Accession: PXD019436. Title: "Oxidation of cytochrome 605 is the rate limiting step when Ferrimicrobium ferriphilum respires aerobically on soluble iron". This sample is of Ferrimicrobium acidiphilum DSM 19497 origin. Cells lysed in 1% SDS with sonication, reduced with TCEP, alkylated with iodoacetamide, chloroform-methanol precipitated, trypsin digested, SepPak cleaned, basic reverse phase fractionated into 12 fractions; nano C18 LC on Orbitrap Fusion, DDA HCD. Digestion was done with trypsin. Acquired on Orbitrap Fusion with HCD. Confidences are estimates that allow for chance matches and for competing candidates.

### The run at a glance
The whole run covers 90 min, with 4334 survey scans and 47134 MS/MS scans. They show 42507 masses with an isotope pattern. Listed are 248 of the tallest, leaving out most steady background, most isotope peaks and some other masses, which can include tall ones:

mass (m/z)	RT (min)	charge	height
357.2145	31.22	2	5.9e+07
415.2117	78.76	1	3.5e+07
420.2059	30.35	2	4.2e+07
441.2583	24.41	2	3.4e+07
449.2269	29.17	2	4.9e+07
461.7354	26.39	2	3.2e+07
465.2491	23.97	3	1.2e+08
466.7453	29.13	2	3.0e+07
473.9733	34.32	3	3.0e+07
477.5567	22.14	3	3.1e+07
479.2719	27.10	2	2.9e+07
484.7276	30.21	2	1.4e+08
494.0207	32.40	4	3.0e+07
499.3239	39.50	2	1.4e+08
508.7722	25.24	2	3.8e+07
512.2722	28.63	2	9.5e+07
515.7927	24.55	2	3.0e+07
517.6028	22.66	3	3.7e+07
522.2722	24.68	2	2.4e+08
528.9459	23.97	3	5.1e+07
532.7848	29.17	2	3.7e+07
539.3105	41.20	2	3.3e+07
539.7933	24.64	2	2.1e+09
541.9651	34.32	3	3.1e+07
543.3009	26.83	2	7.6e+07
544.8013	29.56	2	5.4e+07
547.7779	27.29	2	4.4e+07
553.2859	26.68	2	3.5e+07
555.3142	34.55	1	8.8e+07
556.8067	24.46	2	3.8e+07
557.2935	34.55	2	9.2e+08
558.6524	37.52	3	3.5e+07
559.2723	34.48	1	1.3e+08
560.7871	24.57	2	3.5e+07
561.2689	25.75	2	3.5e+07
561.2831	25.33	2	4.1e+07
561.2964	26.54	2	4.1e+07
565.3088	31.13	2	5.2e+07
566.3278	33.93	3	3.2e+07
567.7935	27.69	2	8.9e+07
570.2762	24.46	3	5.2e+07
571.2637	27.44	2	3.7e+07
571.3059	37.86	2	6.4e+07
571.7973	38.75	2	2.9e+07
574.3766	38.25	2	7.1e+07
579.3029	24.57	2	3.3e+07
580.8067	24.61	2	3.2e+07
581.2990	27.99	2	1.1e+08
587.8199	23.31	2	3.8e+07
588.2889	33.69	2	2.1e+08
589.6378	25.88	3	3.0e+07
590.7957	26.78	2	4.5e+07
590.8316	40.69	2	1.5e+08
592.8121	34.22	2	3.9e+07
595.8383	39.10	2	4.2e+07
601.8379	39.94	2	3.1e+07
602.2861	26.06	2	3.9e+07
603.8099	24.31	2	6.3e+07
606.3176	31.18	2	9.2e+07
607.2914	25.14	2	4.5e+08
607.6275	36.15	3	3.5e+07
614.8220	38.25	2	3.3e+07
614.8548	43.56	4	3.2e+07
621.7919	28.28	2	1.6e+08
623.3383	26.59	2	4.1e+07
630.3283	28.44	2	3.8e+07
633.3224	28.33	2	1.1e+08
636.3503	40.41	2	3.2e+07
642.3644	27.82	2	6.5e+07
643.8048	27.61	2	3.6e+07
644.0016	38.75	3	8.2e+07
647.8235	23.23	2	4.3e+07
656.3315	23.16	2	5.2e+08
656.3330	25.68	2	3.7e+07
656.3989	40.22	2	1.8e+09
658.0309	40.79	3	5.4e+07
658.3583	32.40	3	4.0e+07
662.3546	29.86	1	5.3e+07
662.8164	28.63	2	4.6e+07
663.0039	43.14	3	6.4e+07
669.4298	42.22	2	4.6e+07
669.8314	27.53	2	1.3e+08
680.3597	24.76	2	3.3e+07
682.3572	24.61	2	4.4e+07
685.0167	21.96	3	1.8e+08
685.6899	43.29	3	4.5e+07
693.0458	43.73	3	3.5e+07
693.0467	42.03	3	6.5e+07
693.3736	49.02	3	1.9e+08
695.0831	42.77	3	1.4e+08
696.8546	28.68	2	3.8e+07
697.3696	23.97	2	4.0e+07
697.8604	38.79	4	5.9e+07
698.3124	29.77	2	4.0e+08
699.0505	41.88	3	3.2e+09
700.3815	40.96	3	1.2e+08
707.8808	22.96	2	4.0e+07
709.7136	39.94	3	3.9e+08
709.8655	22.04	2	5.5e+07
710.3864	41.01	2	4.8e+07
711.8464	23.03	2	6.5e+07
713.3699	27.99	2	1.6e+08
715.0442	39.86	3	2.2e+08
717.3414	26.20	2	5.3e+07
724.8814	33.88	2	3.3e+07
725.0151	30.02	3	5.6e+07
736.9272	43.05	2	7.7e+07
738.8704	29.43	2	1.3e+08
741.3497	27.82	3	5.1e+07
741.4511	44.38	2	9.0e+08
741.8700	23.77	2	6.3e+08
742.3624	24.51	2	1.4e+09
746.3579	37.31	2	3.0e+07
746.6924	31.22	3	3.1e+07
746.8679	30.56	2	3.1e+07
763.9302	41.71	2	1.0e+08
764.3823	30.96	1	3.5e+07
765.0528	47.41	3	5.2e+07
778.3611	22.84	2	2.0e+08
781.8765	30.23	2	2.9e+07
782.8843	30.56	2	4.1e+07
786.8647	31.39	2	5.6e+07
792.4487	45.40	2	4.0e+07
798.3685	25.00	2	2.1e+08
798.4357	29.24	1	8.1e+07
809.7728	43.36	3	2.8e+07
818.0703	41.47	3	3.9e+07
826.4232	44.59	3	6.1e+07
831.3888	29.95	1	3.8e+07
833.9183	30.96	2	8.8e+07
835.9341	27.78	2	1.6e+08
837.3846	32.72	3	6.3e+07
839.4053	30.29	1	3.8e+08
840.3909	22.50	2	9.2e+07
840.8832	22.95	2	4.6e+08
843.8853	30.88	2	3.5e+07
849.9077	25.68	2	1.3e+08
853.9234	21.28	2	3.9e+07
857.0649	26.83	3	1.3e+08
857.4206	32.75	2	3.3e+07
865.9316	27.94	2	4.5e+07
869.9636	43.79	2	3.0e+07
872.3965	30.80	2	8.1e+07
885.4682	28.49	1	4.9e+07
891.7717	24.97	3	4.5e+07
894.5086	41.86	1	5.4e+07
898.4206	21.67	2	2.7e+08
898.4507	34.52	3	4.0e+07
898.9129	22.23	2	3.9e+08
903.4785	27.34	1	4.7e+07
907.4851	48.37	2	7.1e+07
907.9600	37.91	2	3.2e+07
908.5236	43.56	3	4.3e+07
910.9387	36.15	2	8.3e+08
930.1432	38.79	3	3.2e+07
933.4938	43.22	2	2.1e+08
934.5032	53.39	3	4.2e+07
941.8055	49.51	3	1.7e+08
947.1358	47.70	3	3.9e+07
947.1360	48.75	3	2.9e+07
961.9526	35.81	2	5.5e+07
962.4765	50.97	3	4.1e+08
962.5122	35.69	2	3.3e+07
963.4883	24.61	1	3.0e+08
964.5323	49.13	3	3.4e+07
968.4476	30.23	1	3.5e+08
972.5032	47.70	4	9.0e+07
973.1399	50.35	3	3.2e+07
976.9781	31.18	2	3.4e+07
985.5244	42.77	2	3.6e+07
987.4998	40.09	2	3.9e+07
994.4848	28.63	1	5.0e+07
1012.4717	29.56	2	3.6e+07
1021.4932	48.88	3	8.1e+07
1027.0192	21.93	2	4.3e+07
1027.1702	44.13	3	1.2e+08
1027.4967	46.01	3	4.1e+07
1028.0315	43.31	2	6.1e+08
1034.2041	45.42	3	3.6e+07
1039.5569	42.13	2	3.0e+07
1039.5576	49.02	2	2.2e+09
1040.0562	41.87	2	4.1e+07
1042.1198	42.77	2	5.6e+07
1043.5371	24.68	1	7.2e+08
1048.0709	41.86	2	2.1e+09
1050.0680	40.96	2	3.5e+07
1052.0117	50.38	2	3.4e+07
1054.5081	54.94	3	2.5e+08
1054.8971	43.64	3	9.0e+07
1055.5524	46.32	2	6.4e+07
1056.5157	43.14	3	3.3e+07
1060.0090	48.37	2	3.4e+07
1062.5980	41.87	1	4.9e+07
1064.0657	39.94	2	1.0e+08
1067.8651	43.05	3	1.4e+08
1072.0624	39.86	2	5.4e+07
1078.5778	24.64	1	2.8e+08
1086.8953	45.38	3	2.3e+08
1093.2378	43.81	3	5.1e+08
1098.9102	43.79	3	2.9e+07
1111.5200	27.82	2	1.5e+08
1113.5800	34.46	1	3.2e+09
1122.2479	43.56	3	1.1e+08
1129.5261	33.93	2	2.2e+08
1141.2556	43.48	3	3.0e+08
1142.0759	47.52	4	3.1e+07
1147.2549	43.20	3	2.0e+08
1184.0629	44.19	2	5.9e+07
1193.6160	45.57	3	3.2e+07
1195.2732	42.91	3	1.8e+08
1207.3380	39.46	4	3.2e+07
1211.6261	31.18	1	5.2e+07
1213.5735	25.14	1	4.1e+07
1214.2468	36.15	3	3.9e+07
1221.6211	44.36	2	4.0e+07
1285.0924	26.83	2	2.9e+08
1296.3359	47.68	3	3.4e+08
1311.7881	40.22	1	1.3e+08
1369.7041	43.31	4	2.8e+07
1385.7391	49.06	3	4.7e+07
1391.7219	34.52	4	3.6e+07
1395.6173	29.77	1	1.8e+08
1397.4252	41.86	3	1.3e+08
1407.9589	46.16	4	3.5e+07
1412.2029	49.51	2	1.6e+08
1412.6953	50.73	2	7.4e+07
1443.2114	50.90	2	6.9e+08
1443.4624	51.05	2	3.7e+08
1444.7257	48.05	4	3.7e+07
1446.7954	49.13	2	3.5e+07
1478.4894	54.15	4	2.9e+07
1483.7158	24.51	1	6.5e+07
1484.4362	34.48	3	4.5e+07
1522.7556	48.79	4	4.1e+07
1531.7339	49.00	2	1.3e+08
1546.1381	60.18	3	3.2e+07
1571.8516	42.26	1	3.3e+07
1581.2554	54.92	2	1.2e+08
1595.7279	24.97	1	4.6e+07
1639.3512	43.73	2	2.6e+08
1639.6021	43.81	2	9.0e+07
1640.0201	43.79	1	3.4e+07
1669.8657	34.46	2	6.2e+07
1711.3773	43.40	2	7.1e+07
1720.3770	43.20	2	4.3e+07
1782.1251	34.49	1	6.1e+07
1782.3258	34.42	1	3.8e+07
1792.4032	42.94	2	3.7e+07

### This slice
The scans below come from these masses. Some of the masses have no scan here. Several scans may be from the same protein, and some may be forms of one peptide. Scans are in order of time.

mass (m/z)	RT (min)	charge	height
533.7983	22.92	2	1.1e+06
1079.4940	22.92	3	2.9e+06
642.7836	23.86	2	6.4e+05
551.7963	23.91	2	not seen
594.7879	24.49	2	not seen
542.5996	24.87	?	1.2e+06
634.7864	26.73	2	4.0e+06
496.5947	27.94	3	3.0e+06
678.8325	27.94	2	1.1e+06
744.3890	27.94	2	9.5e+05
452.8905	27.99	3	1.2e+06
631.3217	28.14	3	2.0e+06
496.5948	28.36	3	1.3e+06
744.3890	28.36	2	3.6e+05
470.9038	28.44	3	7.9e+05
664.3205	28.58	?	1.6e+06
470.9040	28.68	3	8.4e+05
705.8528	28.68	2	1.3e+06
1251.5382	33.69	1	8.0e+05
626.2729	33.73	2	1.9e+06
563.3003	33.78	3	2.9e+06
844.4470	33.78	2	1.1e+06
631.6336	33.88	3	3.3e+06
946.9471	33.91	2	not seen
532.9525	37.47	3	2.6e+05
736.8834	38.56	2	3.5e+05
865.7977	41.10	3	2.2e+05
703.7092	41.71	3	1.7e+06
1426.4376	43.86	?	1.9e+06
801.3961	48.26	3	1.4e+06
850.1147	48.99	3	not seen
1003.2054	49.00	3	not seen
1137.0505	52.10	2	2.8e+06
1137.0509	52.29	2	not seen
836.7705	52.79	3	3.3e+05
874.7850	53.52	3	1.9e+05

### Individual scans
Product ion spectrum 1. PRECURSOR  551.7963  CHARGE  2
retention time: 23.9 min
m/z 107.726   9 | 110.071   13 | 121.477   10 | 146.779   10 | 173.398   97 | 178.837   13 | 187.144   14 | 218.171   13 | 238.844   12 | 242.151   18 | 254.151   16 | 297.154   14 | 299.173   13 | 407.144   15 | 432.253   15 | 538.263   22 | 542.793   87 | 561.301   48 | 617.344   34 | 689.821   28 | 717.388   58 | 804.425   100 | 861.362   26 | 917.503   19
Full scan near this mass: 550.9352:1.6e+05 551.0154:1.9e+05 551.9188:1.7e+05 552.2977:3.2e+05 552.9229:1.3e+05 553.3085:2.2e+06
Identified fragments: {"432.25": "y4", "561.30": "y5 +E", "717.39": "y7 +GV", "804.43": "y8 +S", "917.50": "y9 +I", "299.17": "b3 +QGI", "542.79": "precursor-H2O++"}
Best candidate: QGISGVEVSAR, 99%

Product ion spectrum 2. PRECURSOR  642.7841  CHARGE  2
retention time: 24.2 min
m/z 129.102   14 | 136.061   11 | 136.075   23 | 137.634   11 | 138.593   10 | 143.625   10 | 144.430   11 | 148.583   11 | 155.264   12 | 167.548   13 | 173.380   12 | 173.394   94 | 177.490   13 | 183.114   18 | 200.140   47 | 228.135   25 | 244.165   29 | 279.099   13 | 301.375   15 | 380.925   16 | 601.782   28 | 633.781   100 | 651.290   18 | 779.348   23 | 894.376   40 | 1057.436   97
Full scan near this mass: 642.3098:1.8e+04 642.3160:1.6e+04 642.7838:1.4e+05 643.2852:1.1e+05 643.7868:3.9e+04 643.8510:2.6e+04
Identified fragments: {"244.17": "y2 +PK", "651.29": "y5 +MM[Oxidation]E", "779.35": "y6 +Q", "894.38": "y7 +D", "1057.44": "y8 +Y", "228.14": "b2 +QV", "129.10": "y1-H2O", "200.14": "a2", "633.78": "precursor-H2O++", "279.10": "internal YD", "136.08": "imm. Y"}
Best candidate: QVYDQMM[Oxidation]EPK, 65%; alternatively QVYDQM[Oxidation]MEPK, 35%
Same sequence; the site is what is uncertain.

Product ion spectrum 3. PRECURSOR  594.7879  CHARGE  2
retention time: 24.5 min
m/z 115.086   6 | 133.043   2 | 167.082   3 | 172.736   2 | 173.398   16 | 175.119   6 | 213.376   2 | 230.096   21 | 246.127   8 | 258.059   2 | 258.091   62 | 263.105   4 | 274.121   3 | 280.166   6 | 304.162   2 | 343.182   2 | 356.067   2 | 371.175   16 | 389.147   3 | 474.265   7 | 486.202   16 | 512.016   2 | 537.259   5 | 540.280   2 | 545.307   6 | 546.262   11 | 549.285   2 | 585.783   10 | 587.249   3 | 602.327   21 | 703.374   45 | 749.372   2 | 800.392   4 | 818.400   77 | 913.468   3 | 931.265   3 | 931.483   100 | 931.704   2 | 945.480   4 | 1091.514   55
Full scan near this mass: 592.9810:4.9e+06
Identified fragments: {"175.12": "y1 +R", "304.16": "y2 +E", "474.27": "y4 +GL", "545.31": "y5 +A", "602.33": "y6 +G", "703.37": "y7 +T", "818.40": "y8 +D", "931.48": "y9 +I", "1091.51": "y10 +C[Carbamidomethyl]", "546.26": "y10++", "258.09": "b2 +PC[Carbamidomethyl]", "371.18": "b3 +I", "486.20": "b4 +D", "587.25": "b5 +T", "800.39": "y8-H2O", "913.47": "y9-H2O", "537.26": "y10-H2O++", "230.10": "a2", "343.18": "a3", "585.78": "precursor-H2O++", "246.13": "internal C[Carbamidomethyl]I-CO", "274.12": "internal C[Carbamidomethyl]I", "389.15": "internal C[Carbamidomethyl]ID", "133.04": "imm. C(cam)"}
Best candidate: PC[Carbamidomethyl]IDTGAGLER, 99%

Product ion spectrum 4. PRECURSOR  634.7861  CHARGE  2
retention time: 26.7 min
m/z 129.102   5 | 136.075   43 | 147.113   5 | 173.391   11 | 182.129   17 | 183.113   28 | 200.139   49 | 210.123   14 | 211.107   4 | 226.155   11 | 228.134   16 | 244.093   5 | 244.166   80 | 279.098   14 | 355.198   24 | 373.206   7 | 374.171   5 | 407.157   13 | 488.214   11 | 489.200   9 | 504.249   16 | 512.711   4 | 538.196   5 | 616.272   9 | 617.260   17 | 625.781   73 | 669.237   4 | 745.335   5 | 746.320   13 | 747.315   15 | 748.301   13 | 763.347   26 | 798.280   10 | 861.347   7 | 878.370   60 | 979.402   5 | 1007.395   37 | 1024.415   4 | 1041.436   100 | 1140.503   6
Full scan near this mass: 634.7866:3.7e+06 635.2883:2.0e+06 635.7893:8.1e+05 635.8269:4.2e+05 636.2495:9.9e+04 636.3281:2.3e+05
Identified fragments: {"147.11": "y1 +K", "244.17": "y2 +P", "373.21": "y3 +E", "504.25": "y4 +M", "763.35": "y6 +QM", "878.37": "y7 +D", "1041.44": "y8 +Y", "1140.50": "y9 +V", "228.13": "b2 +QV", "129.10": "y1-H2O", "226.16": "y2-H2O", "355.20": "y3-H2O", "745.34": "y6-H2O", "746.32": "y6-NH3", "861.35": "y7-NH3", "1024.42": "y8-NH3", "512.71": "y8-NH3++", "210.12": "b2-H2O", "211.11": "b2-NH3", "374.17": "b3-NH3", "488.21": "b4-H2O", "489.20": "b4-NH3", "616.27": "b5-H2O", "617.26": "b5-NH3", "747.32": "b6-H2O", "748.30": "b6-NH3", "1007.40": "b8-H2O", "200.14": "a2", "625.78": "precursor-H2O++", "244.09": "internal DQ", "279.10": "internal YD", "407.16": "internal YDQ", "538.20": "internal YDQM", "136.08": "imm. Y"}
Best candidate: QVYDQMMEPK, 99%

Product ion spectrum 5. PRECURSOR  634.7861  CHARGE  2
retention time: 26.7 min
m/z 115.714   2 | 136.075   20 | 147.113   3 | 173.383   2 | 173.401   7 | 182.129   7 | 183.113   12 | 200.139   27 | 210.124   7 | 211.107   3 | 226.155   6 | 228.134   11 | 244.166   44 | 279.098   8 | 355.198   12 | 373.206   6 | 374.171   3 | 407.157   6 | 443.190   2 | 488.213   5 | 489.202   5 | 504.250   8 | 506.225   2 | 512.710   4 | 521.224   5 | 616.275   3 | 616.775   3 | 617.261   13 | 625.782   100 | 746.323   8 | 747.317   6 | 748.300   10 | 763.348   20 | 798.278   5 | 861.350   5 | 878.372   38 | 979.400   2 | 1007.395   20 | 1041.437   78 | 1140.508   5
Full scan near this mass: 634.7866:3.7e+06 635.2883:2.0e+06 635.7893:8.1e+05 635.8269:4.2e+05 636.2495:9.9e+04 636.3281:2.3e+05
Same precursor as scan 4 and at about the same time. The peaks in common include that scan's y1, y2, y3, y4, y6, y7, y8 and y9.
Identified fragments: {"147.11": "y1 +K", "244.17": "y2 +P", "373.21": "y3 +E", "504.25": "y4 +M", "763.35": "y6 +QM", "878.37": "y7 +D", "1041.44": "y8 +Y", "521.22": "y8++", "1140.51": "y9 +V", "228.13": "b2 +QV", "506.23": "b4 +YD", "226.16": "y2-H2O", "355.20": "y3-H2O", "746.32": "y6-NH3", "861.35": "y7-NH3", "512.71": "y8-NH3++", "210.12": "b2-H2O", "211.11": "b2-NH3", "374.17": "b3-NH3", "488.21": "b4-H2O", "489.20": "b4-NH3", "616.28": "b5-H2O", "617.26": "b5-NH3", "747.32": "b6-H2O", "748.30": "b6-NH3", "1007.40": "b8-H2O", "200.14": "a2", "625.78": "precursor-H2O++", "279.10": "internal YD", "407.16": "internal YDQ", "136.08": "imm. Y"}
Best candidate: QVYDQMMEPK, 99%

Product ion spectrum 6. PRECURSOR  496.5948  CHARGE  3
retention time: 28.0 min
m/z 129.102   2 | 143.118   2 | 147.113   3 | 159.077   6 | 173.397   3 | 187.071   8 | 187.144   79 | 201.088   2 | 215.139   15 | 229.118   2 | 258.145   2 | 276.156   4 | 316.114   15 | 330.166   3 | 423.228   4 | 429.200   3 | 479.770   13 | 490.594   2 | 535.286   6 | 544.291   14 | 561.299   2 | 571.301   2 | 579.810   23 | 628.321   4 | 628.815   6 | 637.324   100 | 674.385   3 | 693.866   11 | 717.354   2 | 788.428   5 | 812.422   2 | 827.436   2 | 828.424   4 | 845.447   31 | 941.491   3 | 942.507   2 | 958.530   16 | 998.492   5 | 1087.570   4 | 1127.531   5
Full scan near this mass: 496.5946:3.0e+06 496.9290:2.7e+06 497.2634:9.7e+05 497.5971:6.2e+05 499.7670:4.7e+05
Identified fragments: {"147.11": "y1 +K", "276.16": "y2 +E", "561.30": "y4 +RQ[Deamidated]", "674.39": "y5 +L", "788.43": "y6 +N", "845.45": "y7 +G", "423.23": "y7++", "958.53": "y8 +L", "479.77": "y8++", "1087.57": "y9 +E", "544.29": "y9++", "579.81": "y10++ +A", "637.32": "y11++ +D", "693.87": "y12++ +L", "215.14": "b2 +TL", "330.17": "b3 +D", "129.10": "y1-H2O", "258.15": "y2-H2O", "827.44": "y7-H2O", "828.42": "y7-NH3", "535.29": "y9-H2O++", "571.30": "y10-NH3++", "628.32": "y11-H2O++", "628.82": "y11-NH3++", "187.14": "a2", "490.59": "precursor-H2O+++", "159.08": "internal DA-CO", "187.07": "internal DA", "201.09": "internal AE", "229.12": "internal LD", "316.11": "internal DAE", "429.20": "internal LDAE"}
Best candidate: TLDAELGNLRQ[Deamidated]EK, 99%

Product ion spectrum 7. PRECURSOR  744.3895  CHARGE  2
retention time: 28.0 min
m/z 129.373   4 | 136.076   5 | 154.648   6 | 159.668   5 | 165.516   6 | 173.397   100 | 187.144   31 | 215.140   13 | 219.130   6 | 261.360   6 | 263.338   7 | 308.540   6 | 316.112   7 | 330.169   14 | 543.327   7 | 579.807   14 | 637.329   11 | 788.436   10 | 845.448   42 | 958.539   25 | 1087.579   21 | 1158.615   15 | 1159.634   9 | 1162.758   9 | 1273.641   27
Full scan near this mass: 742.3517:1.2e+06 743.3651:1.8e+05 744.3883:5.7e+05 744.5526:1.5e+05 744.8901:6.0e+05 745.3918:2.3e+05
The same neutral mass as scan 6, at another charge and at about the same time. Shared peaks include scan 6's b2, b3, y6, y7, y8, y9, y10++ and y11++.
Identified fragments: {"788.44": "y6", "845.45": "y7 +G", "958.54": "y8 +L", "1087.58": "y9 +E", "1158.62": "y10 +A", "579.81": "y10++", "1273.64": "y11 +D", "637.33": "y11++", "215.14": "b2 +TL", "330.17": "b3 +D", "187.14": "a2"}
Best candidate: TLDAELGNLRQ[Deamidated]EK, 70%; alternatively TLDAELGN[Deamidated]LRQEK, 25%
Same sequence; the site is what is uncertain.

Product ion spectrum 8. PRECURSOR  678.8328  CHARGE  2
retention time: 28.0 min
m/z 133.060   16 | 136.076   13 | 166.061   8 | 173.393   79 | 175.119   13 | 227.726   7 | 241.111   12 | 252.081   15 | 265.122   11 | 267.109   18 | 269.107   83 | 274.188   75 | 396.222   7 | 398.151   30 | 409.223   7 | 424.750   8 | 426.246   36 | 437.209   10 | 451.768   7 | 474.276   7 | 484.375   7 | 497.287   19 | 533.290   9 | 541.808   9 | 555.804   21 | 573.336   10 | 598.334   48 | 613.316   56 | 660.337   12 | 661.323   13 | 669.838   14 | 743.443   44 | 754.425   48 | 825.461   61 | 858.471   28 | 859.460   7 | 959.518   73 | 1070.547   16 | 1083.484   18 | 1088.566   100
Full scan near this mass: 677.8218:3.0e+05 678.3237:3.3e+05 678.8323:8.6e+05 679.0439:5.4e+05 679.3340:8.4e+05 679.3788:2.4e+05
Identified fragments: {"175.12": "y1 +R", "274.19": "y2 +V", "573.34": "y5 +LAD", "743.44": "y7 +GL", "858.47": "y8 +N[Deamidated]", "959.52": "y9 +T", "1088.57": "y10 +E", "613.32": "y11++ +H", "269.11": "b2 +MH", "398.15": "b3 +E", "1083.48": "b10", "1070.55": "y10-H2O", "241.11": "a2", "267.11": "internal HE"}
Best candidate: MHETN[Deamidated]GLLADVR, 99%

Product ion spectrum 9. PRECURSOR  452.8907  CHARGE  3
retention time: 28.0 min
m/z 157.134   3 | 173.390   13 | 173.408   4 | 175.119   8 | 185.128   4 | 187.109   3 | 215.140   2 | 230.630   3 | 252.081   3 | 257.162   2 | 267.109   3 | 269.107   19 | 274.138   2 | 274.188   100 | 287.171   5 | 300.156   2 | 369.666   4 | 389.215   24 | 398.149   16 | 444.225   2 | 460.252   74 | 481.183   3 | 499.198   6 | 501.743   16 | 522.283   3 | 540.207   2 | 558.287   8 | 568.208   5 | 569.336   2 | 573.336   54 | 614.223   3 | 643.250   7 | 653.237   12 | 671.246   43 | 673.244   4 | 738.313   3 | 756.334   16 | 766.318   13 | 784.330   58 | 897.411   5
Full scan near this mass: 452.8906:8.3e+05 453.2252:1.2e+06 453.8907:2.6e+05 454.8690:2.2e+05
The same neutral mass as scan 8, at another charge and at about the same time. Shared peaks include scan 8's b2, b3, y1, y2 and y5.
Identified fragments: {"175.12": "y1 +R", "274.19": "y2 +V", "389.22": "y3 +D", "460.25": "y4 +A", "230.63": "y4++", "573.34": "y5 +L", "287.17": "y5++", "269.11": "b2 +MH", "398.15": "b3 +E", "499.20": "b4 +T", "614.22": "b5 +N[Deamidated]", "671.25": "b6 +G", "784.33": "b7 +L", "897.41": "b8 +L", "257.16": "y2-NH3", "481.18": "b4-H2O", "653.24": "b6-H2O", "766.32": "b7-H2O", "643.25": "a6", "756.33": "a7", "157.13": "internal LA-CO", "185.13": "internal LA", "267.11": "internal HE", "300.16": "internal LAD"}
Best candidate: MHETN[Deamidated]GLLADVR, 99%

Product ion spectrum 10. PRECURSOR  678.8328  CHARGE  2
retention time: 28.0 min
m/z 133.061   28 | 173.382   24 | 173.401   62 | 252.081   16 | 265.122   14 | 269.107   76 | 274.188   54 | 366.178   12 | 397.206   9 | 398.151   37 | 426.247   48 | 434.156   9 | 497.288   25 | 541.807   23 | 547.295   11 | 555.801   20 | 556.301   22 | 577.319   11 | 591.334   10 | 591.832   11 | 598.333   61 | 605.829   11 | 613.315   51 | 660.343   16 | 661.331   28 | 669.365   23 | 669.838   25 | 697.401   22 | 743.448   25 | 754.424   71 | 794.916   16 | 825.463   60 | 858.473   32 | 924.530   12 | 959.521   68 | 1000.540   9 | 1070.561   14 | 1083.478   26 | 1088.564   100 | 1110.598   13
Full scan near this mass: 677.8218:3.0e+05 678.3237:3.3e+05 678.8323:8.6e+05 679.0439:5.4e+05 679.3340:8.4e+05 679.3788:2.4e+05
The same precursor as scan 8 and at about the same time. Recurring here: scan 8's b3, b10, y2, y7, y8, y9, y10 and y11++.
Identified fragments: {"274.19": "y2 +VR", "743.45": "y7", "858.47": "y8 +N[Deamidated]", "959.52": "y9 +T", "1088.56": "y10 +E", "613.32": "y11++ +H", "269.11": "b2 +MH", "398.15": "b3 +E", "1083.48": "b10", "1070.56": "y10-H2O"}
Best candidate: MHETN[Deamidated]GLLADVR, 98%

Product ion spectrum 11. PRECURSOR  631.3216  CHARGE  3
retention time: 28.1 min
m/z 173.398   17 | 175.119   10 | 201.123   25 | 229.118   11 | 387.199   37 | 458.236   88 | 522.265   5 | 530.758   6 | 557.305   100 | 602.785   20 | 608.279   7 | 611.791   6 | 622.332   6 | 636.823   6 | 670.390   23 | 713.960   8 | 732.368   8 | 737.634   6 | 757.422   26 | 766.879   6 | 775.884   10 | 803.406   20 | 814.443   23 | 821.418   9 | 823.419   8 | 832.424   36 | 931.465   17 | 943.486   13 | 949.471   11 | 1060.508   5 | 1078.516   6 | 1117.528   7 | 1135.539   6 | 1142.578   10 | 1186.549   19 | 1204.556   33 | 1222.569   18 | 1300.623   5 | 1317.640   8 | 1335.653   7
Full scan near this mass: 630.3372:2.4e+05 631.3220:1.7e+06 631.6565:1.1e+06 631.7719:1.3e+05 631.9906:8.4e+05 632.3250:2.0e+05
Identified fragments: {"175.12": "y1 +R", "387.20": "y3 +PD", "458.24": "y4 +A", "557.31": "y5 +V", "670.39": "y6 +L", "757.42": "y7 +S", "814.44": "y8 +G", "943.49": "y9 +Q[Deamidated]", "1142.58": "y11 +AQ", "775.88": "y15++", "832.42": "y16++ +L", "229.12": "b2 +EV", "821.42": "b8", "949.47": "b9 +Q", "1078.52": "b10 +Q[Deamidated]", "1135.54": "b11 +G", "1222.57": "b12 +S", "611.79": "b12++", "1335.65": "b13 +L", "766.88": "y15-H2O++", "823.42": "y16-H2O++", "732.37": "b7-H2O", "803.41": "b8-H2O", "931.47": "b9-H2O", "1060.51": "b10-H2O", "530.76": "b10-H2O++", "1117.53": "b11-H2O", "1204.56": "b12-H2O", "602.79": "b12-H2O++", "1317.64": "b13-H2O", "201.12": "a2"}
Best candidate: EVLGDHVAQQ[Deamidated]GSLVAPDR, 99%

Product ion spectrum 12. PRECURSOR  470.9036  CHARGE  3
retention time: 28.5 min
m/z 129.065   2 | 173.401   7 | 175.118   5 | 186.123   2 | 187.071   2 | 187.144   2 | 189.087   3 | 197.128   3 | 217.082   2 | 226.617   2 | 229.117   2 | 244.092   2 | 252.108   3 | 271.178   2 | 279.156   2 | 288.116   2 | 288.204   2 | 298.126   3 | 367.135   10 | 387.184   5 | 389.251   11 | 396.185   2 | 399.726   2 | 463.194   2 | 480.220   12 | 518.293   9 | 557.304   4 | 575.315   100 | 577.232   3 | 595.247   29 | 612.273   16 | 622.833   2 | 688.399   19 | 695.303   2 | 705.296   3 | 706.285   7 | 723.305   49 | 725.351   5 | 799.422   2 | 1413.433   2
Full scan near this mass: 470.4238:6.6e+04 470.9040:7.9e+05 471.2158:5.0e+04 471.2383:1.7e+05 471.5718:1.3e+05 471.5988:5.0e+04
Identified fragments: {"175.12": "y1 +R", "288.20": "y2 +L", "389.25": "y3 +T", "518.29": "y4 +Q[Deamidated]", "575.32": "y5 +G", "688.40": "y6 +I", "252.11": "b2 +HN", "367.14": "b3 +D", "480.22": "b4 +L", "595.25": "b5 +D", "298.13": "b5++", "723.31": "b6 +Q", "271.18": "y2-NH3", "186.12": "y3-H2O++", "557.30": "y5-H2O", "279.16": "y5-H2O++", "399.73": "y7-H2O++", "463.19": "b4-NH3", "577.23": "b5-H2O", "705.30": "b6-H2O", "706.29": "b6-NH3", "187.07": "internal GQ[Deamidated]", "229.12": "internal DL", "244.09": "internal DQ"}
Best candidate: HNDLDQIGQ[Deamidated]TLR, 99%

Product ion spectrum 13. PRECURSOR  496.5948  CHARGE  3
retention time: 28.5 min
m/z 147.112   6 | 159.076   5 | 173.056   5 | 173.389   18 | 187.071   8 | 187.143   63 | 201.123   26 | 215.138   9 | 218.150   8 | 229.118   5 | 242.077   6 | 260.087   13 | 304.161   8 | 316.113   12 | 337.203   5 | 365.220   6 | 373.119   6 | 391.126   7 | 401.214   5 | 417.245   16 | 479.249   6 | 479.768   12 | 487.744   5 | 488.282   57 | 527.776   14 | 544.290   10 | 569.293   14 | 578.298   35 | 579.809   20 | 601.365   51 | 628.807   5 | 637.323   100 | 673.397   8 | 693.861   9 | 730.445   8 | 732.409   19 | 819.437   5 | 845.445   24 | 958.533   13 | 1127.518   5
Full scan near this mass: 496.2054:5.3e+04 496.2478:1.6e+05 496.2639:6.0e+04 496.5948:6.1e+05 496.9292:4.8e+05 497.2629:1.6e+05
Same precursor as scan 6. A modification may sit on another residue here, which would move the fragments between the two sites. The peaks in common include that scan's y1, y7, y8, y8++, y9++, y10++, y11++ and y12++.
Identified fragments: {"147.11": "y1 +K", "673.40": "y5", "337.20": "y5++", "845.45": "y7 +GN[Deamidated]", "958.53": "y8 +L", "479.77": "y8++", "544.29": "y9++ +E", "579.81": "y10++ +A", "637.32": "y11++ +D", "693.86": "y12++ +L", "215.14": "b2 +TL", "628.81": "y11-NH3++", "187.14": "a2", "159.08": "internal DA-CO", "173.06": "internal GN[Deamidated]", "187.07": "internal DA", "201.12": "internal LD-CO", "229.12": "internal LD", "316.11": "internal DAE"}
Best candidate: TLDAELGN[Deamidated]LRQEK, 95%

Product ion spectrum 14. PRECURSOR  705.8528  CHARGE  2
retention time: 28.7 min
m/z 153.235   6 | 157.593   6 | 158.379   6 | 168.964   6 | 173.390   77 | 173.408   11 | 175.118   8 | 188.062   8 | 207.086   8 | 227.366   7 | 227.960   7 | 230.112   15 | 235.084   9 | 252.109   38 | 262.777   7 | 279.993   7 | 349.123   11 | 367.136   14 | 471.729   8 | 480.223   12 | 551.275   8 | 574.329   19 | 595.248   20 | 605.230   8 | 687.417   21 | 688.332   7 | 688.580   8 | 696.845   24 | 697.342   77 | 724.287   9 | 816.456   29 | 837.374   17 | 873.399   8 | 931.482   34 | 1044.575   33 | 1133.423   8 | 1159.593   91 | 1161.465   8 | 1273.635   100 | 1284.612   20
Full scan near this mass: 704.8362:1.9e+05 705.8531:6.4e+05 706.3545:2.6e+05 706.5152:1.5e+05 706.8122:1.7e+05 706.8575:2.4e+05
Same neutral mass as scan 12, in a different charge state and at about the same time. A modification may sit on another residue here, which would move the fragments between the two sites. The peaks in common include that scan's b2, b3, b4, b5 and y1.
Identified fragments: {"175.12": "y1 +R", "574.33": "y5", "687.42": "y6 +I", "816.46": "y7 +Q[Deamidated]", "931.48": "y8 +D", "1044.58": "y9 +L", "1159.59": "y10 +D", "1273.64": "y11 +N", "252.11": "b2 +HN", "367.14": "b3 +D", "480.22": "b4 +L", "595.25": "b5 +D", "724.29": "b6 +Q[Deamidated]", "837.37": "b7 +I", "235.08": "b2-NH3", "349.12": "b3-H2O", "696.85": "precursor-H2O++", "697.34": "precursor-NH3++", "230.11": "internal QT"}
Best candidate: HNDLDQ[Deamidated]IGQTLR, 99%

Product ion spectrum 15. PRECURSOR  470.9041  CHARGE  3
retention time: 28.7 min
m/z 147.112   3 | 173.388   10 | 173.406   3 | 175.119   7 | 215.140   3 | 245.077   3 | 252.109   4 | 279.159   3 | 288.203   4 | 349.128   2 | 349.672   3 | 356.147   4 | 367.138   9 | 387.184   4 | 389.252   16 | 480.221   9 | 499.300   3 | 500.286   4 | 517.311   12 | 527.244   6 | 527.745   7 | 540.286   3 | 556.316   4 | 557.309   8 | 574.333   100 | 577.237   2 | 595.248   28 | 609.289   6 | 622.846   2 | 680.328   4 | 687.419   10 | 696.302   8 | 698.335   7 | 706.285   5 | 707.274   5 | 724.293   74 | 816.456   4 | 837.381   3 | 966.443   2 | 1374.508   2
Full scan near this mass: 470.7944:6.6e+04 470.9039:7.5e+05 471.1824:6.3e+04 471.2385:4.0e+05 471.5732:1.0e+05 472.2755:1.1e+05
The same neutral mass as scan 14, in a different charge state and at about the same time. The peaks in common include scan 14's b4, b5, b6, b7, y1, y5, y6 and y7.
Identified fragments: {"175.12": "y1 +R", "288.20": "y2 +L", "389.25": "y3 +T", "517.31": "y4 +Q", "574.33": "y5 +G", "687.42": "y6 +I", "816.46": "y7 +Q[Deamidated]", "252.11": "b2 +HN", "367.14": "b3 +D", "480.22": "b4 +L", "595.25": "b5 +D", "724.29": "b6 +Q[Deamidated]", "837.38": "b7 +I", "499.30": "y4-H2O", "500.29": "y4-NH3", "556.32": "y5-H2O", "557.31": "y5-NH3", "279.16": "y5-NH3++", "349.13": "b3-H2O", "577.24": "b5-H2O", "706.29": "b6-H2O", "696.30": "a6", "215.14": "internal TL", "245.08": "internal DQ[Deamidated]"}
Best candidate: HNDLDQ[Deamidated]IGQTLR, 99%

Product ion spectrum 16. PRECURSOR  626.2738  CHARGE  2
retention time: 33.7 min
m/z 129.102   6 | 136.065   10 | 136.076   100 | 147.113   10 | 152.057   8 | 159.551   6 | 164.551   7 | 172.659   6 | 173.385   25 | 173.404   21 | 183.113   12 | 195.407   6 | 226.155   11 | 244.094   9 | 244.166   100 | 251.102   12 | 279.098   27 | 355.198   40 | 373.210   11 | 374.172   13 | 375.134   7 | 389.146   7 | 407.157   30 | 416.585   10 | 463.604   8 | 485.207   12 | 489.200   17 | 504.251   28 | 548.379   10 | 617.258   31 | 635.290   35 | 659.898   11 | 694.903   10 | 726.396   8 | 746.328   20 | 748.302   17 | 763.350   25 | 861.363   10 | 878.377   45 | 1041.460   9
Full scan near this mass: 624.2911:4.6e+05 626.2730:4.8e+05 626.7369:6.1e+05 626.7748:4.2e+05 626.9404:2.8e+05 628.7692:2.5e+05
Relative to scan 4, the neutral mass is about 17.02 Da lighter. Recurring here: that scan's y1, y2, y3, y4, y6 and y7.
Identified fragments: {"147.11": "y1 +K", "244.17": "y2 +P", "373.21": "y3 +E", "504.25": "y4 +M", "635.29": "y5 +M", "763.35": "y6 +Q", "878.38": "y7 +D", "374.17": "b3 +[Gln->pyro-Glu]-QVY", "489.20": "b4 +D", "617.26": "b5 +Q", "748.30": "b6 +M", "129.10": "y1-H2O", "226.16": "y2-H2O", "355.20": "y3-H2O", "746.33": "y6-NH3", "183.11": "a2", "244.09": "internal DQ", "251.10": "internal YD-CO", "279.10": "internal YD", "375.13": "internal DQM", "407.16": "internal YDQ", "136.08": "imm. Y"}
Best candidate: [Gln->pyro-Glu]-QVYDQMMEPK, 99%

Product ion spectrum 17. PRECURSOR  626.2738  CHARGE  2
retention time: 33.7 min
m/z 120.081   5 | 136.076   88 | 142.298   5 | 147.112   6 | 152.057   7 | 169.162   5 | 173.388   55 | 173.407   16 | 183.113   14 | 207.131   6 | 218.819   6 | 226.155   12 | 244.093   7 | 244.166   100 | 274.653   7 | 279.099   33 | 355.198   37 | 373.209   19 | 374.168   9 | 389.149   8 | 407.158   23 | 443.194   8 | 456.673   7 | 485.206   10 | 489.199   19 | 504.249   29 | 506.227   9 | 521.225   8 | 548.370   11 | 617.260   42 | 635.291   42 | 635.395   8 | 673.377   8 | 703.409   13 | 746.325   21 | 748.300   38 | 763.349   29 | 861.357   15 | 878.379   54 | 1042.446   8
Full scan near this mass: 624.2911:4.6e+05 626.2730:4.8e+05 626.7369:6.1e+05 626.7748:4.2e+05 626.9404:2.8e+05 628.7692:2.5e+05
The same precursor as scan 16 and at about the same time. Shared peaks include scan 16's b6, y1, y2, y3, y4, y5, y6 and y7.
Identified fragments: {"147.11": "y1 +K", "244.17": "y2 +P", "373.21": "y3 +E", "504.25": "y4 +M", "635.29": "y5 +M", "763.35": "y6 +Q", "878.38": "y7 +D", "521.23": "y8++ +Y", "374.17": "b3 +[Gln->pyro-Glu]-QVY", "489.20": "b4 +D", "617.26": "b5 +Q", "748.30": "b6 +M", "226.16": "y2-H2O", "355.20": "y3-H2O", "746.33": "y6-NH3", "861.36": "y7-NH3", "183.11": "a2", "244.09": "internal DQ", "279.10": "internal YD", "407.16": "internal YDQ", "506.23": "internal VYDQ", "136.08": "imm. Y"}
Best candidate: [Gln->pyro-Glu]-QVYDQMMEPK, 99%

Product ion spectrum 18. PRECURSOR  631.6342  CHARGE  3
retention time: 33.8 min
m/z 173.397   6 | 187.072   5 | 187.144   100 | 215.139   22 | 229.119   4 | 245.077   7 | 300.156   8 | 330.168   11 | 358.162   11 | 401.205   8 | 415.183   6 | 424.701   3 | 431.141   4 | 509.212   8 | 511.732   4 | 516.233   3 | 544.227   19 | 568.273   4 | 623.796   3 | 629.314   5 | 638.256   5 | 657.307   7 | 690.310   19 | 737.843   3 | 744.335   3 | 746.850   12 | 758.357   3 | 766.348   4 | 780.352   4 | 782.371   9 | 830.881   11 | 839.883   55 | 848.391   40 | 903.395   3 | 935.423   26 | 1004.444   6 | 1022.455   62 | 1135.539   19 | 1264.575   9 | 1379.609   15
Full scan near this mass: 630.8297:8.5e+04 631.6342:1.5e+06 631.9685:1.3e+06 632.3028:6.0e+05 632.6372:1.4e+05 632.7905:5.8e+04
Identified fragments: {"509.21": "y4", "638.26": "y5 +E", "848.39": "y7 +PL", "424.70": "y7++", "935.42": "y8 +S", "1022.46": "y9 +S", "511.73": "y9++", "1135.54": "y10 +I", "568.27": "y10++", "1264.58": "y11 +E", "1379.61": "y12 +D", "690.31": "y12++", "746.85": "y13++ +I", "782.37": "y14++ +A", "839.88": "y15++ +D", "215.14": "b2 +TI", "330.17": "b3 +D", "401.21": "b4 +A", "629.31": "b6 +ID", "758.36": "b7 +E", "1004.44": "y9-H2O", "623.80": "y11-H2O++", "737.84": "y13-H2O++", "830.88": "y15-H2O++", "187.14": "a2", "187.07": "internal DA", "229.12": "internal ID", "245.08": "internal DE", "300.16": "internal IDA", "358.16": "internal IDE", "415.18": "internal DAID"}
Best candidate: TIDAIDEISSPLEHDHT, 99%

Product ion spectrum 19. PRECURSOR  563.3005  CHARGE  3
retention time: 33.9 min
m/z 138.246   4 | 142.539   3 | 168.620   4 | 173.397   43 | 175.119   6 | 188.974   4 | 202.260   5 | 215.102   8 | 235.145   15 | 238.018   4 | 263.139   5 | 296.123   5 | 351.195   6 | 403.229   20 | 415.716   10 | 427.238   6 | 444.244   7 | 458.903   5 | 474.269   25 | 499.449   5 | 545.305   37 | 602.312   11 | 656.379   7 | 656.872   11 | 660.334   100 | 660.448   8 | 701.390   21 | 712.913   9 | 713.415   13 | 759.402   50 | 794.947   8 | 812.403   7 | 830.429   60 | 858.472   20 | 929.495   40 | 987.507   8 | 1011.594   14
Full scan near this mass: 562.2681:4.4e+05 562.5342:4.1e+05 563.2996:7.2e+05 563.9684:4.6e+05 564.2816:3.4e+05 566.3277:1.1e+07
Identified fragments: {"175.12": "y1 +R", "403.23": "y3 +ID", "474.27": "y4 +A", "545.31": "y5 +A", "660.33": "y6 +D", "759.40": "y7 +V", "858.47": "y8 +V", "987.51": "y9 +E", "444.24": "b4", "602.31": "b6 +SA", "701.39": "b7 +V", "351.20": "b7++", "830.43": "b8 +E", "415.72": "b8++", "929.50": "b9 +V", "812.40": "b8-H2O", "215.10": "internal VD"}
Best candidate: SKEVSAVEVVDAAIDR, 99%

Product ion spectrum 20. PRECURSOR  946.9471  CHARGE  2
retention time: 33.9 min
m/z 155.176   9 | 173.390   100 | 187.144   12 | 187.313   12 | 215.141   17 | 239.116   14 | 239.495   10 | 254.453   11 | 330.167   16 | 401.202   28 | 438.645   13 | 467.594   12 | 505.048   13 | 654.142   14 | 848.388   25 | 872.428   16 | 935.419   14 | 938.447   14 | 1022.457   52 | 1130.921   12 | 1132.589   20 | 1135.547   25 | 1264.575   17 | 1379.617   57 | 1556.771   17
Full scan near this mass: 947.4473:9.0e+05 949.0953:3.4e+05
Same neutral mass as scan 18, at another charge and at about the same time. The peaks in common include that scan's b3, b4, y7, y8, y9, y10, y11 and y12.
Identified fragments: {"848.39": "y7", "935.42": "y8 +S", "1022.46": "y9 +S", "1135.55": "y10 +I", "1264.58": "y11 +E", "1379.62": "y12 +D", "215.14": "b2 +TI", "330.17": "b3 +D", "401.20": "b4 +A", "239.12": "y2-H2O", "187.14": "a2", "938.45": "precursor-NH3++"}
Best candidate: TIDAIDEISSPLEHDHT, 99%

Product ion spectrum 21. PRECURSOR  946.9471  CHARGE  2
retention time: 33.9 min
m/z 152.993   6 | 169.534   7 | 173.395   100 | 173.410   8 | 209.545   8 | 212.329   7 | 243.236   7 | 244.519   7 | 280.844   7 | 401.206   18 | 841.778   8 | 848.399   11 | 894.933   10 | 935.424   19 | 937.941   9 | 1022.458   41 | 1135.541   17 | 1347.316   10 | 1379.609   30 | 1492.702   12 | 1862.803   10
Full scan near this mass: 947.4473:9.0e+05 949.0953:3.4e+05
The same precursor as scan 20 and at about the same time. The peaks in common include that scan's b4, y7, y8, y9, y10 and y12.
Identified fragments: {"848.40": "y7", "935.42": "y8 +S", "1022.46": "y9 +S", "1135.54": "y10 +I", "1379.61": "y12 +DE", "1492.70": "y13 +I", "401.21": "b4", "937.94": "precursor-H2O++"}
Best candidate: TIDAIDEISSPLEHDHT, 90%

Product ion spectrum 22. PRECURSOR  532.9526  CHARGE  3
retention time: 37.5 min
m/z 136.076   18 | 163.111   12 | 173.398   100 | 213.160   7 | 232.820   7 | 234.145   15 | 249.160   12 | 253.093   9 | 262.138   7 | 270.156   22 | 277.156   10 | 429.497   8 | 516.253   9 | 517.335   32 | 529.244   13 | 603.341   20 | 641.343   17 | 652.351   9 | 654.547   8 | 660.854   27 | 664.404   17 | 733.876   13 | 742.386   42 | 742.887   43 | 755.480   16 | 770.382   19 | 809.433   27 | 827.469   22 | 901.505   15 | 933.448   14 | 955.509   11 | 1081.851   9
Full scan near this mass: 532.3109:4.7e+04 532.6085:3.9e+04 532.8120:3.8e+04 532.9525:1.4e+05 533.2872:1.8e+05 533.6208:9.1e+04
Identified fragments: {"234.15": "y2 +SK", "517.34": "y5 +GLL", "664.40": "y6 +F", "827.47": "y7 +Y", "603.34": "y10++ +HLQ", "660.85": "y11++ +N[Deamidated]", "742.39": "y12++ +Y", "277.16": "b2 +LY", "529.24": "b4 +N[Deamidated]H", "770.38": "b6 +LQ", "933.45": "b7 +Y", "733.88": "y12-NH3++", "249.16": "a2", "253.09": "internal N[Deamidated]H", "136.08": "imm. Y", "742.89": "y12++ iso1"}
Best candidate: LYN[Deamidated]HLQYFGLLSK, 95%; alternatively LYNHLQ[Deamidated]YFGLLSK, 5%
Same sequence; the site is what is uncertain.

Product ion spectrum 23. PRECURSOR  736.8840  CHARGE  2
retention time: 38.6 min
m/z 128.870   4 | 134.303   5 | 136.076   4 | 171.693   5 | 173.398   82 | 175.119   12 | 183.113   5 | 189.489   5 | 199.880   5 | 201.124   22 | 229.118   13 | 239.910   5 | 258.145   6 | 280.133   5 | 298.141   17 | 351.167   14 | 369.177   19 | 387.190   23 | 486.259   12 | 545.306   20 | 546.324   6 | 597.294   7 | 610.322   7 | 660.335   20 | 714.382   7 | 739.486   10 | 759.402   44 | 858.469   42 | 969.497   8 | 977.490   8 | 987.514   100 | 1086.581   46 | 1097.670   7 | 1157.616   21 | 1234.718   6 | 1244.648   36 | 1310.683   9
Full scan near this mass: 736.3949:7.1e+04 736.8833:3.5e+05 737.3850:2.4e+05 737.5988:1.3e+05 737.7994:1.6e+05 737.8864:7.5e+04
Relative to scan 19, the neutral mass is about 215.13 Da lighter. The peaks in common include scan 19's y1, y5, y6, y7, y8 and y9. Shifted by that mass: scan 19's b4 to 229.12 (b2 here), b6 to 387.19 (b4 here), b7 to 486.26 (b5 here).
Identified fragments: {"175.12": "y1 +R", "545.31": "y5", "660.34": "y6 +D", "759.40": "y7 +V", "858.47": "y8 +V", "987.51": "y9 +E", "1086.58": "y10 +V", "1157.62": "y11 +A", "1244.65": "y12 +S", "229.12": "b2 +EV", "387.19": "b4 +SA", "486.26": "b5 +V", "969.50": "y9-H2O", "298.14": "b3-H2O", "369.18": "b4-H2O", "597.29": "b6-H2O", "201.12": "a2", "258.15": "internal VSA"}
Best candidate: EVSAVEVVDAAIDR, 99%

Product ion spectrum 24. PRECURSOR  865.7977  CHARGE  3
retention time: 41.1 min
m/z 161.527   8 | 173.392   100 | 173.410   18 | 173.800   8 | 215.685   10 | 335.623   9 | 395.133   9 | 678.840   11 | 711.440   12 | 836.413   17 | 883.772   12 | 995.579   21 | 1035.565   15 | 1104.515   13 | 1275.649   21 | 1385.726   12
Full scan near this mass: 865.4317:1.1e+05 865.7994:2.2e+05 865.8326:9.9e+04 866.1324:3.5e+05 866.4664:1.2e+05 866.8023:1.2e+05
Identified fragments: {"836.41": "y8", "1275.65": "y13", "711.44": "b6", "995.58": "b9 +VNA"}
Best candidate: RALIAWVNAPNNPTGAIYDLAGAAR, 60%

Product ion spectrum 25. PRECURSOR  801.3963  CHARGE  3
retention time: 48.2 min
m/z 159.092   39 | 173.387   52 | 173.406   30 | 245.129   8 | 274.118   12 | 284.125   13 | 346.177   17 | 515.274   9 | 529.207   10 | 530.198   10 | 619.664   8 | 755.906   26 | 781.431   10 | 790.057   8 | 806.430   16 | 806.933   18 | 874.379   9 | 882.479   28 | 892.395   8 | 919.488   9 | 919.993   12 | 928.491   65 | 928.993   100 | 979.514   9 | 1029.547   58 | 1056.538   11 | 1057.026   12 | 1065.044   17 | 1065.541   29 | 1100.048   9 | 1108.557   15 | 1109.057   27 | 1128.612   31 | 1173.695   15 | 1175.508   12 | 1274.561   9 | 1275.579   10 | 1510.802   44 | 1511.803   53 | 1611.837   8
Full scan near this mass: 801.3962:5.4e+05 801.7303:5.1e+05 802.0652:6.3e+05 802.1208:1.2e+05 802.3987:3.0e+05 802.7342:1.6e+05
Identified fragments: {"781.43": "y6", "882.48": "y7 +T", "1029.55": "y8 +F", "515.27": "y8++", "1128.61": "y9 +V", "1510.80": "y13", "755.91": "y13++", "1611.84": "y14 +T", "806.43": "y14++", "928.49": "y16++ +PF", "1065.04": "y19++ +N[Deamidated]GT", "1108.56": "y20++ +S", "274.12": "b2 +WS", "892.40": "b8", "1175.51": "b11 +PAD", "1274.56": "b12 +V", "919.49": "y16-H2O++", "1056.54": "y19-NH3++", "1100.05": "y20-NH3++", "529.21": "b5-H2O", "874.38": "b8-H2O", "245.13": "internal PF", "284.13": "internal PAD", "346.18": "internal TPF", "159.09": "imm. W", "806.93": "y14++ iso1", "919.99": "y16-H2O++ iso1", "928.99": "y16++ iso1", "1065.54": "y19++ iso1", "1109.06": "y20++ iso1", "1511.80": "y13 iso1"}
Best candidate: WSN[Deamidated]GTPFTPADVVFTFDMLKK, 90%

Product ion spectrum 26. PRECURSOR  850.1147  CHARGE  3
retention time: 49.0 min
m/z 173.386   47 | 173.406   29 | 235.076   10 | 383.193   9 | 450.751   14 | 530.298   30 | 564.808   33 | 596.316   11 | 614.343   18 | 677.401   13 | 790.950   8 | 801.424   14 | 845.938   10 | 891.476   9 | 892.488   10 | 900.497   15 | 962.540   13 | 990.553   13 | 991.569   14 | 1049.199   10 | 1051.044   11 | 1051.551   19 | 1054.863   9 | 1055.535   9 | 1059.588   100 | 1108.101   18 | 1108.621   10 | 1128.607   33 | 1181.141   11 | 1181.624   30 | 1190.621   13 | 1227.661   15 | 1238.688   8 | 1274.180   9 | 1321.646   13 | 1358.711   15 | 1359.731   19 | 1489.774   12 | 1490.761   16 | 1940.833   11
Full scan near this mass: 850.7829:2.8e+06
Identified fragments: {"677.40": "y6", "962.54": "y9 +GLD", "1059.59": "y10 +P", "530.30": "y10++", "1190.62": "y11 +M", "1321.65": "y12 +M", "801.42": "b7", "900.50": "b8 +V", "450.75": "b8++", "1128.61": "b10 +LD", "564.81": "b10++", "1227.66": "b11 +V", "614.34": "b11++", "1358.71": "b12 +M", "1489.77": "b13 +M", "383.19": "internal PGLD"}
Best candidate: TFRPDAIVLDVMMPGLDGFQVVK, 90%

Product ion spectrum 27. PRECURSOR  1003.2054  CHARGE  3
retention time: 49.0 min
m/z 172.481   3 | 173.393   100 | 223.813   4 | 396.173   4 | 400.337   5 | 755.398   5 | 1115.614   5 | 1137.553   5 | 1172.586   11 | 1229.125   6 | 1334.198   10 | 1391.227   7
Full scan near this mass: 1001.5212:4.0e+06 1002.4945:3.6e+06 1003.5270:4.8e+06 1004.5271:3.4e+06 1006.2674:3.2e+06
Identified fragments: {"1172.59": "y22++", "1229.13": "y23++ +L", "1334.20": "y25++ +PL", "1391.23": "y26++ +N"}
Best candidate: LLNPLLAEGQVHGGISQGIAQALFEEFR, 60%

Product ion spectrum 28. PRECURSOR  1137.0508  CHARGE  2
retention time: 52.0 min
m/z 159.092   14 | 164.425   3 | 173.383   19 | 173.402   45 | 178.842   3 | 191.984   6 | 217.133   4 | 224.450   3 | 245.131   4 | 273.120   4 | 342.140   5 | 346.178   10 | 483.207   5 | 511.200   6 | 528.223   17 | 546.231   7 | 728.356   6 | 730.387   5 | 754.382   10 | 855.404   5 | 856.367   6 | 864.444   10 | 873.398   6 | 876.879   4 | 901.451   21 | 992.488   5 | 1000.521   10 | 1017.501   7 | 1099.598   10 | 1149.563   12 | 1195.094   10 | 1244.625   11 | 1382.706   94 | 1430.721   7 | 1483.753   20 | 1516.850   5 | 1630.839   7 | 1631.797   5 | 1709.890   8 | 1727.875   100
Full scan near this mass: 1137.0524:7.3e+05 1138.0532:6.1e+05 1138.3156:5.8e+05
Identified fragments: {"754.38": "y6", "901.45": "y7 +F", "1000.52": "y8 +V", "1099.60": "y9 +V", "1382.71": "y12 +PAD", "1483.75": "y13 +T", "1727.88": "y15 +PF", "864.44": "y15++", "546.23": "b5", "528.22": "b5-H2O", "873.40": "b8-H2O", "217.13": "internal PF-CO", "245.13": "internal PF", "273.12": "internal NGT", "346.18": "internal TPF", "159.09": "imm. W"}
Best candidate: WSNGTPFTPADVVFTFDMLK, 90%

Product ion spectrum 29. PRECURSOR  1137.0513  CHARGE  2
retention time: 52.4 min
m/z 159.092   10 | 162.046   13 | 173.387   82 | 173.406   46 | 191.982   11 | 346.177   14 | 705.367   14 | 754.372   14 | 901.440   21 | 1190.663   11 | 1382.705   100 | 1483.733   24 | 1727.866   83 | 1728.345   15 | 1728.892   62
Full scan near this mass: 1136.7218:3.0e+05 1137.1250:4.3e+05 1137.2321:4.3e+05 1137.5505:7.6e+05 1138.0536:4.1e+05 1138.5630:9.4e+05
Same precursor as scan 28 and at about the same time. Shared peaks include that scan's y6, y7, y12, y13 and y15.
Identified fragments: {"754.37": "y6", "901.44": "y7 +F", "1382.71": "y12", "1483.73": "y13 +T", "1727.87": "y15 +PF", "159.09": "imm. W"}
Best candidate: WSNGTPFTPADVVFTFDMLK, 90%

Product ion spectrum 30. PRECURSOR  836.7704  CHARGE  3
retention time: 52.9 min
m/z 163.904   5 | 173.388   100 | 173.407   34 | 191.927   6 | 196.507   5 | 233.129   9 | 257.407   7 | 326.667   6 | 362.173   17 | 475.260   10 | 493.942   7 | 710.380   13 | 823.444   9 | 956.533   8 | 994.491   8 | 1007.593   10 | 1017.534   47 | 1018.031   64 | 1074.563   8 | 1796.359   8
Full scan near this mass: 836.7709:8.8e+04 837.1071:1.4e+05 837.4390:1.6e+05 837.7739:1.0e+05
Identified fragments: {"710.38": "y6", "1007.59": "y9 +AIL", "1017.53": "y18++", "362.17": "b3 +PYT", "475.26": "b4 +L", "1074.56": "b19-H2O++", "233.13": "a2", "1018.03": "y18++ iso1"}
Best candidate: PYTLPATWDDDLLAILMHVRPA, 60%

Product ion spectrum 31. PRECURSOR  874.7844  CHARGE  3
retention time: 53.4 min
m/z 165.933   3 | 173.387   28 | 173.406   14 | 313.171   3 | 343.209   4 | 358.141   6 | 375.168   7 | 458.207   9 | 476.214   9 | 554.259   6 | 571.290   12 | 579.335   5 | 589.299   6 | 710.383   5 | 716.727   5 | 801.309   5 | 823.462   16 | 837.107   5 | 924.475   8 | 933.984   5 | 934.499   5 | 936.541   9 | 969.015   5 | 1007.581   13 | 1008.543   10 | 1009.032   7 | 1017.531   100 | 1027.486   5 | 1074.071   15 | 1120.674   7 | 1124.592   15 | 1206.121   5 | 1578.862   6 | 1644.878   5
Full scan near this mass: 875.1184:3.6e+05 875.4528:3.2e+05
Identified fragments: {"343.21": "y3 +RPA", "579.34": "y5 +HV", "710.38": "y6 +M", "823.46": "y7 +L", "936.54": "y8 +I", "1007.58": "y9 +A", "1120.67": "y10 +L", "969.02": "y17++", "1017.53": "y18++ +P", "1074.07": "y19++ +L", "1124.59": "y20++ +T", "1206.12": "y21++ +Y", "375.17": "b3 +NPY", "476.21": "b4 +T", "589.30": "b5 +L", "924.48": "y16-H2O++", "1009.03": "y18-NH3++", "358.14": "b3-NH3", "458.21": "b4-H2O", "571.29": "b5-H2O", "1027.49": "b9-NH3"}
Best candidate: NPYTLPATWDDDLLAILMHVRPA, 99%

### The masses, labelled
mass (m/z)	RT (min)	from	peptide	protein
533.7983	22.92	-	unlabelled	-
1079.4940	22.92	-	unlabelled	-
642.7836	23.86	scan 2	QVYDQMM[Oxidation]EPK (site uncertain)	nqo6
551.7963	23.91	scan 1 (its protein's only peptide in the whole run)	QGISGVEVSAR	arlS2 (rests on one peptide)
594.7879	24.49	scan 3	PC[Carbamidomethyl]IDTGAGLER	alaS
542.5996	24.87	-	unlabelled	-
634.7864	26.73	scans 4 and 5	QVYDQMMEPK	nqo6
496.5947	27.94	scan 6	TLDAELGNLRQ[Deamidated]EK	alaS
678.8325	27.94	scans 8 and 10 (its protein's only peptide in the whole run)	MHETN[Deamidated]GLLADVR	orn (rests on one peptide)
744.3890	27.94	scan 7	TLDAELGNLRQ[Deamidated]EK (site uncertain)	alaS
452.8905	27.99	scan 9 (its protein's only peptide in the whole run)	MHETN[Deamidated]GLLADVR	orn (rests on one peptide)
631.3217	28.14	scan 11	EVLGDHVAQQ[Deamidated]GSLVAPDR	alaS
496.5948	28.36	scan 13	TLDAELGN[Deamidated]LRQEK	alaS
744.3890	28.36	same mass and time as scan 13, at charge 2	TLDAELGN[Deamidated]LRQEK	alaS
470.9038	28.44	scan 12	HNDLDQIGQ[Deamidated]TLR	alaS
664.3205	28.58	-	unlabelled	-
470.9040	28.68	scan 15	HNDLDQ[Deamidated]IGQTLR	alaS
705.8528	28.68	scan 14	HNDLDQ[Deamidated]IGQTLR	alaS
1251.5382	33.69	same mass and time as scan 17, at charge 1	[Gln->pyro-Glu]-QVYDQMMEPK	nqo6
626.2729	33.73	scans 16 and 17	[Gln->pyro-Glu]-QVYDQMMEPK	nqo6
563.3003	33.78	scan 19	SKEVSAVEVVDAAIDR	nylA1
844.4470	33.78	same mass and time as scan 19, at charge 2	SKEVSAVEVVDAAIDR	nylA1
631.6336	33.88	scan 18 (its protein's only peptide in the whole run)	TIDAIDEISSPLEHDHT	MarR family protein (A0A0D8FSY4) (rests on one peptide)
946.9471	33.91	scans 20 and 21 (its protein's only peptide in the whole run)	TIDAIDEISSPLEHDHT	MarR family protein (A0A0D8FSY4) (rests on one peptide)
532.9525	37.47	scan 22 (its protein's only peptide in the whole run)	LYN[Deamidated]HLQYFGLLSK (site uncertain)	hycE (rests on one peptide)
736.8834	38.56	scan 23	EVSAVEVVDAAIDR	nylA1
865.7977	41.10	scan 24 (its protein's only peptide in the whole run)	RALIAWVNAPNNPTGAIYDLAGAAR (uncertain)	dapL, if the peptide is right (rests on one peptide)
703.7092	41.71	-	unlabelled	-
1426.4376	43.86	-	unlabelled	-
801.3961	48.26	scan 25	WSN[Deamidated]GTPFTPADVVFTFDMLKK	appA2
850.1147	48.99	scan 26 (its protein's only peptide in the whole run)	TFRPDAIVLDVMMPGLDGFQVVK	tcrX (rests on one peptide)
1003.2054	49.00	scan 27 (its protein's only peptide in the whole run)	LLNPLLAEGQVHGGISQGIAQALFEEFR (uncertain)	cutL3, if the peptide is right (rests on one peptide)
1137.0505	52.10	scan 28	WSNGTPFTPADVVFTFDMLK	appA2
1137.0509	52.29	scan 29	WSNGTPFTPADVVFTFDMLK	appA2
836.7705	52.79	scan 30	PYTLPATWDDDLLAILMHVRPA (uncertain)	appA2, if the peptide is right
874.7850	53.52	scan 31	NPYTLPATWDDDLLAILMHVRPA	appA2

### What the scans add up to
- Scans 3, 6, 7, 11, 12, 13, 14 and 15: 4 peptides of Alanine--tRNA ligase (alaS, A0A0D8FXD1). These scans cover residues 72-83, 219-229, 562-579 and 727-739 of its 855 residues.
- Scans 19 and 23: 2 peptides of 6-aminohexanoate-cyclic-dimer hydrolase (nylA1, A0A0D8FVF4). These scans cover residues 18-33 of its 482 residues.
- Scans 25, 28, 29 and 31: 3 peptides of Oligopeptide-binding protein AppA (appA2, A0A0D8FSY8). These scans cover residues 122-142 and 542-564 of its 564 residues. Scan 30 may belong here too.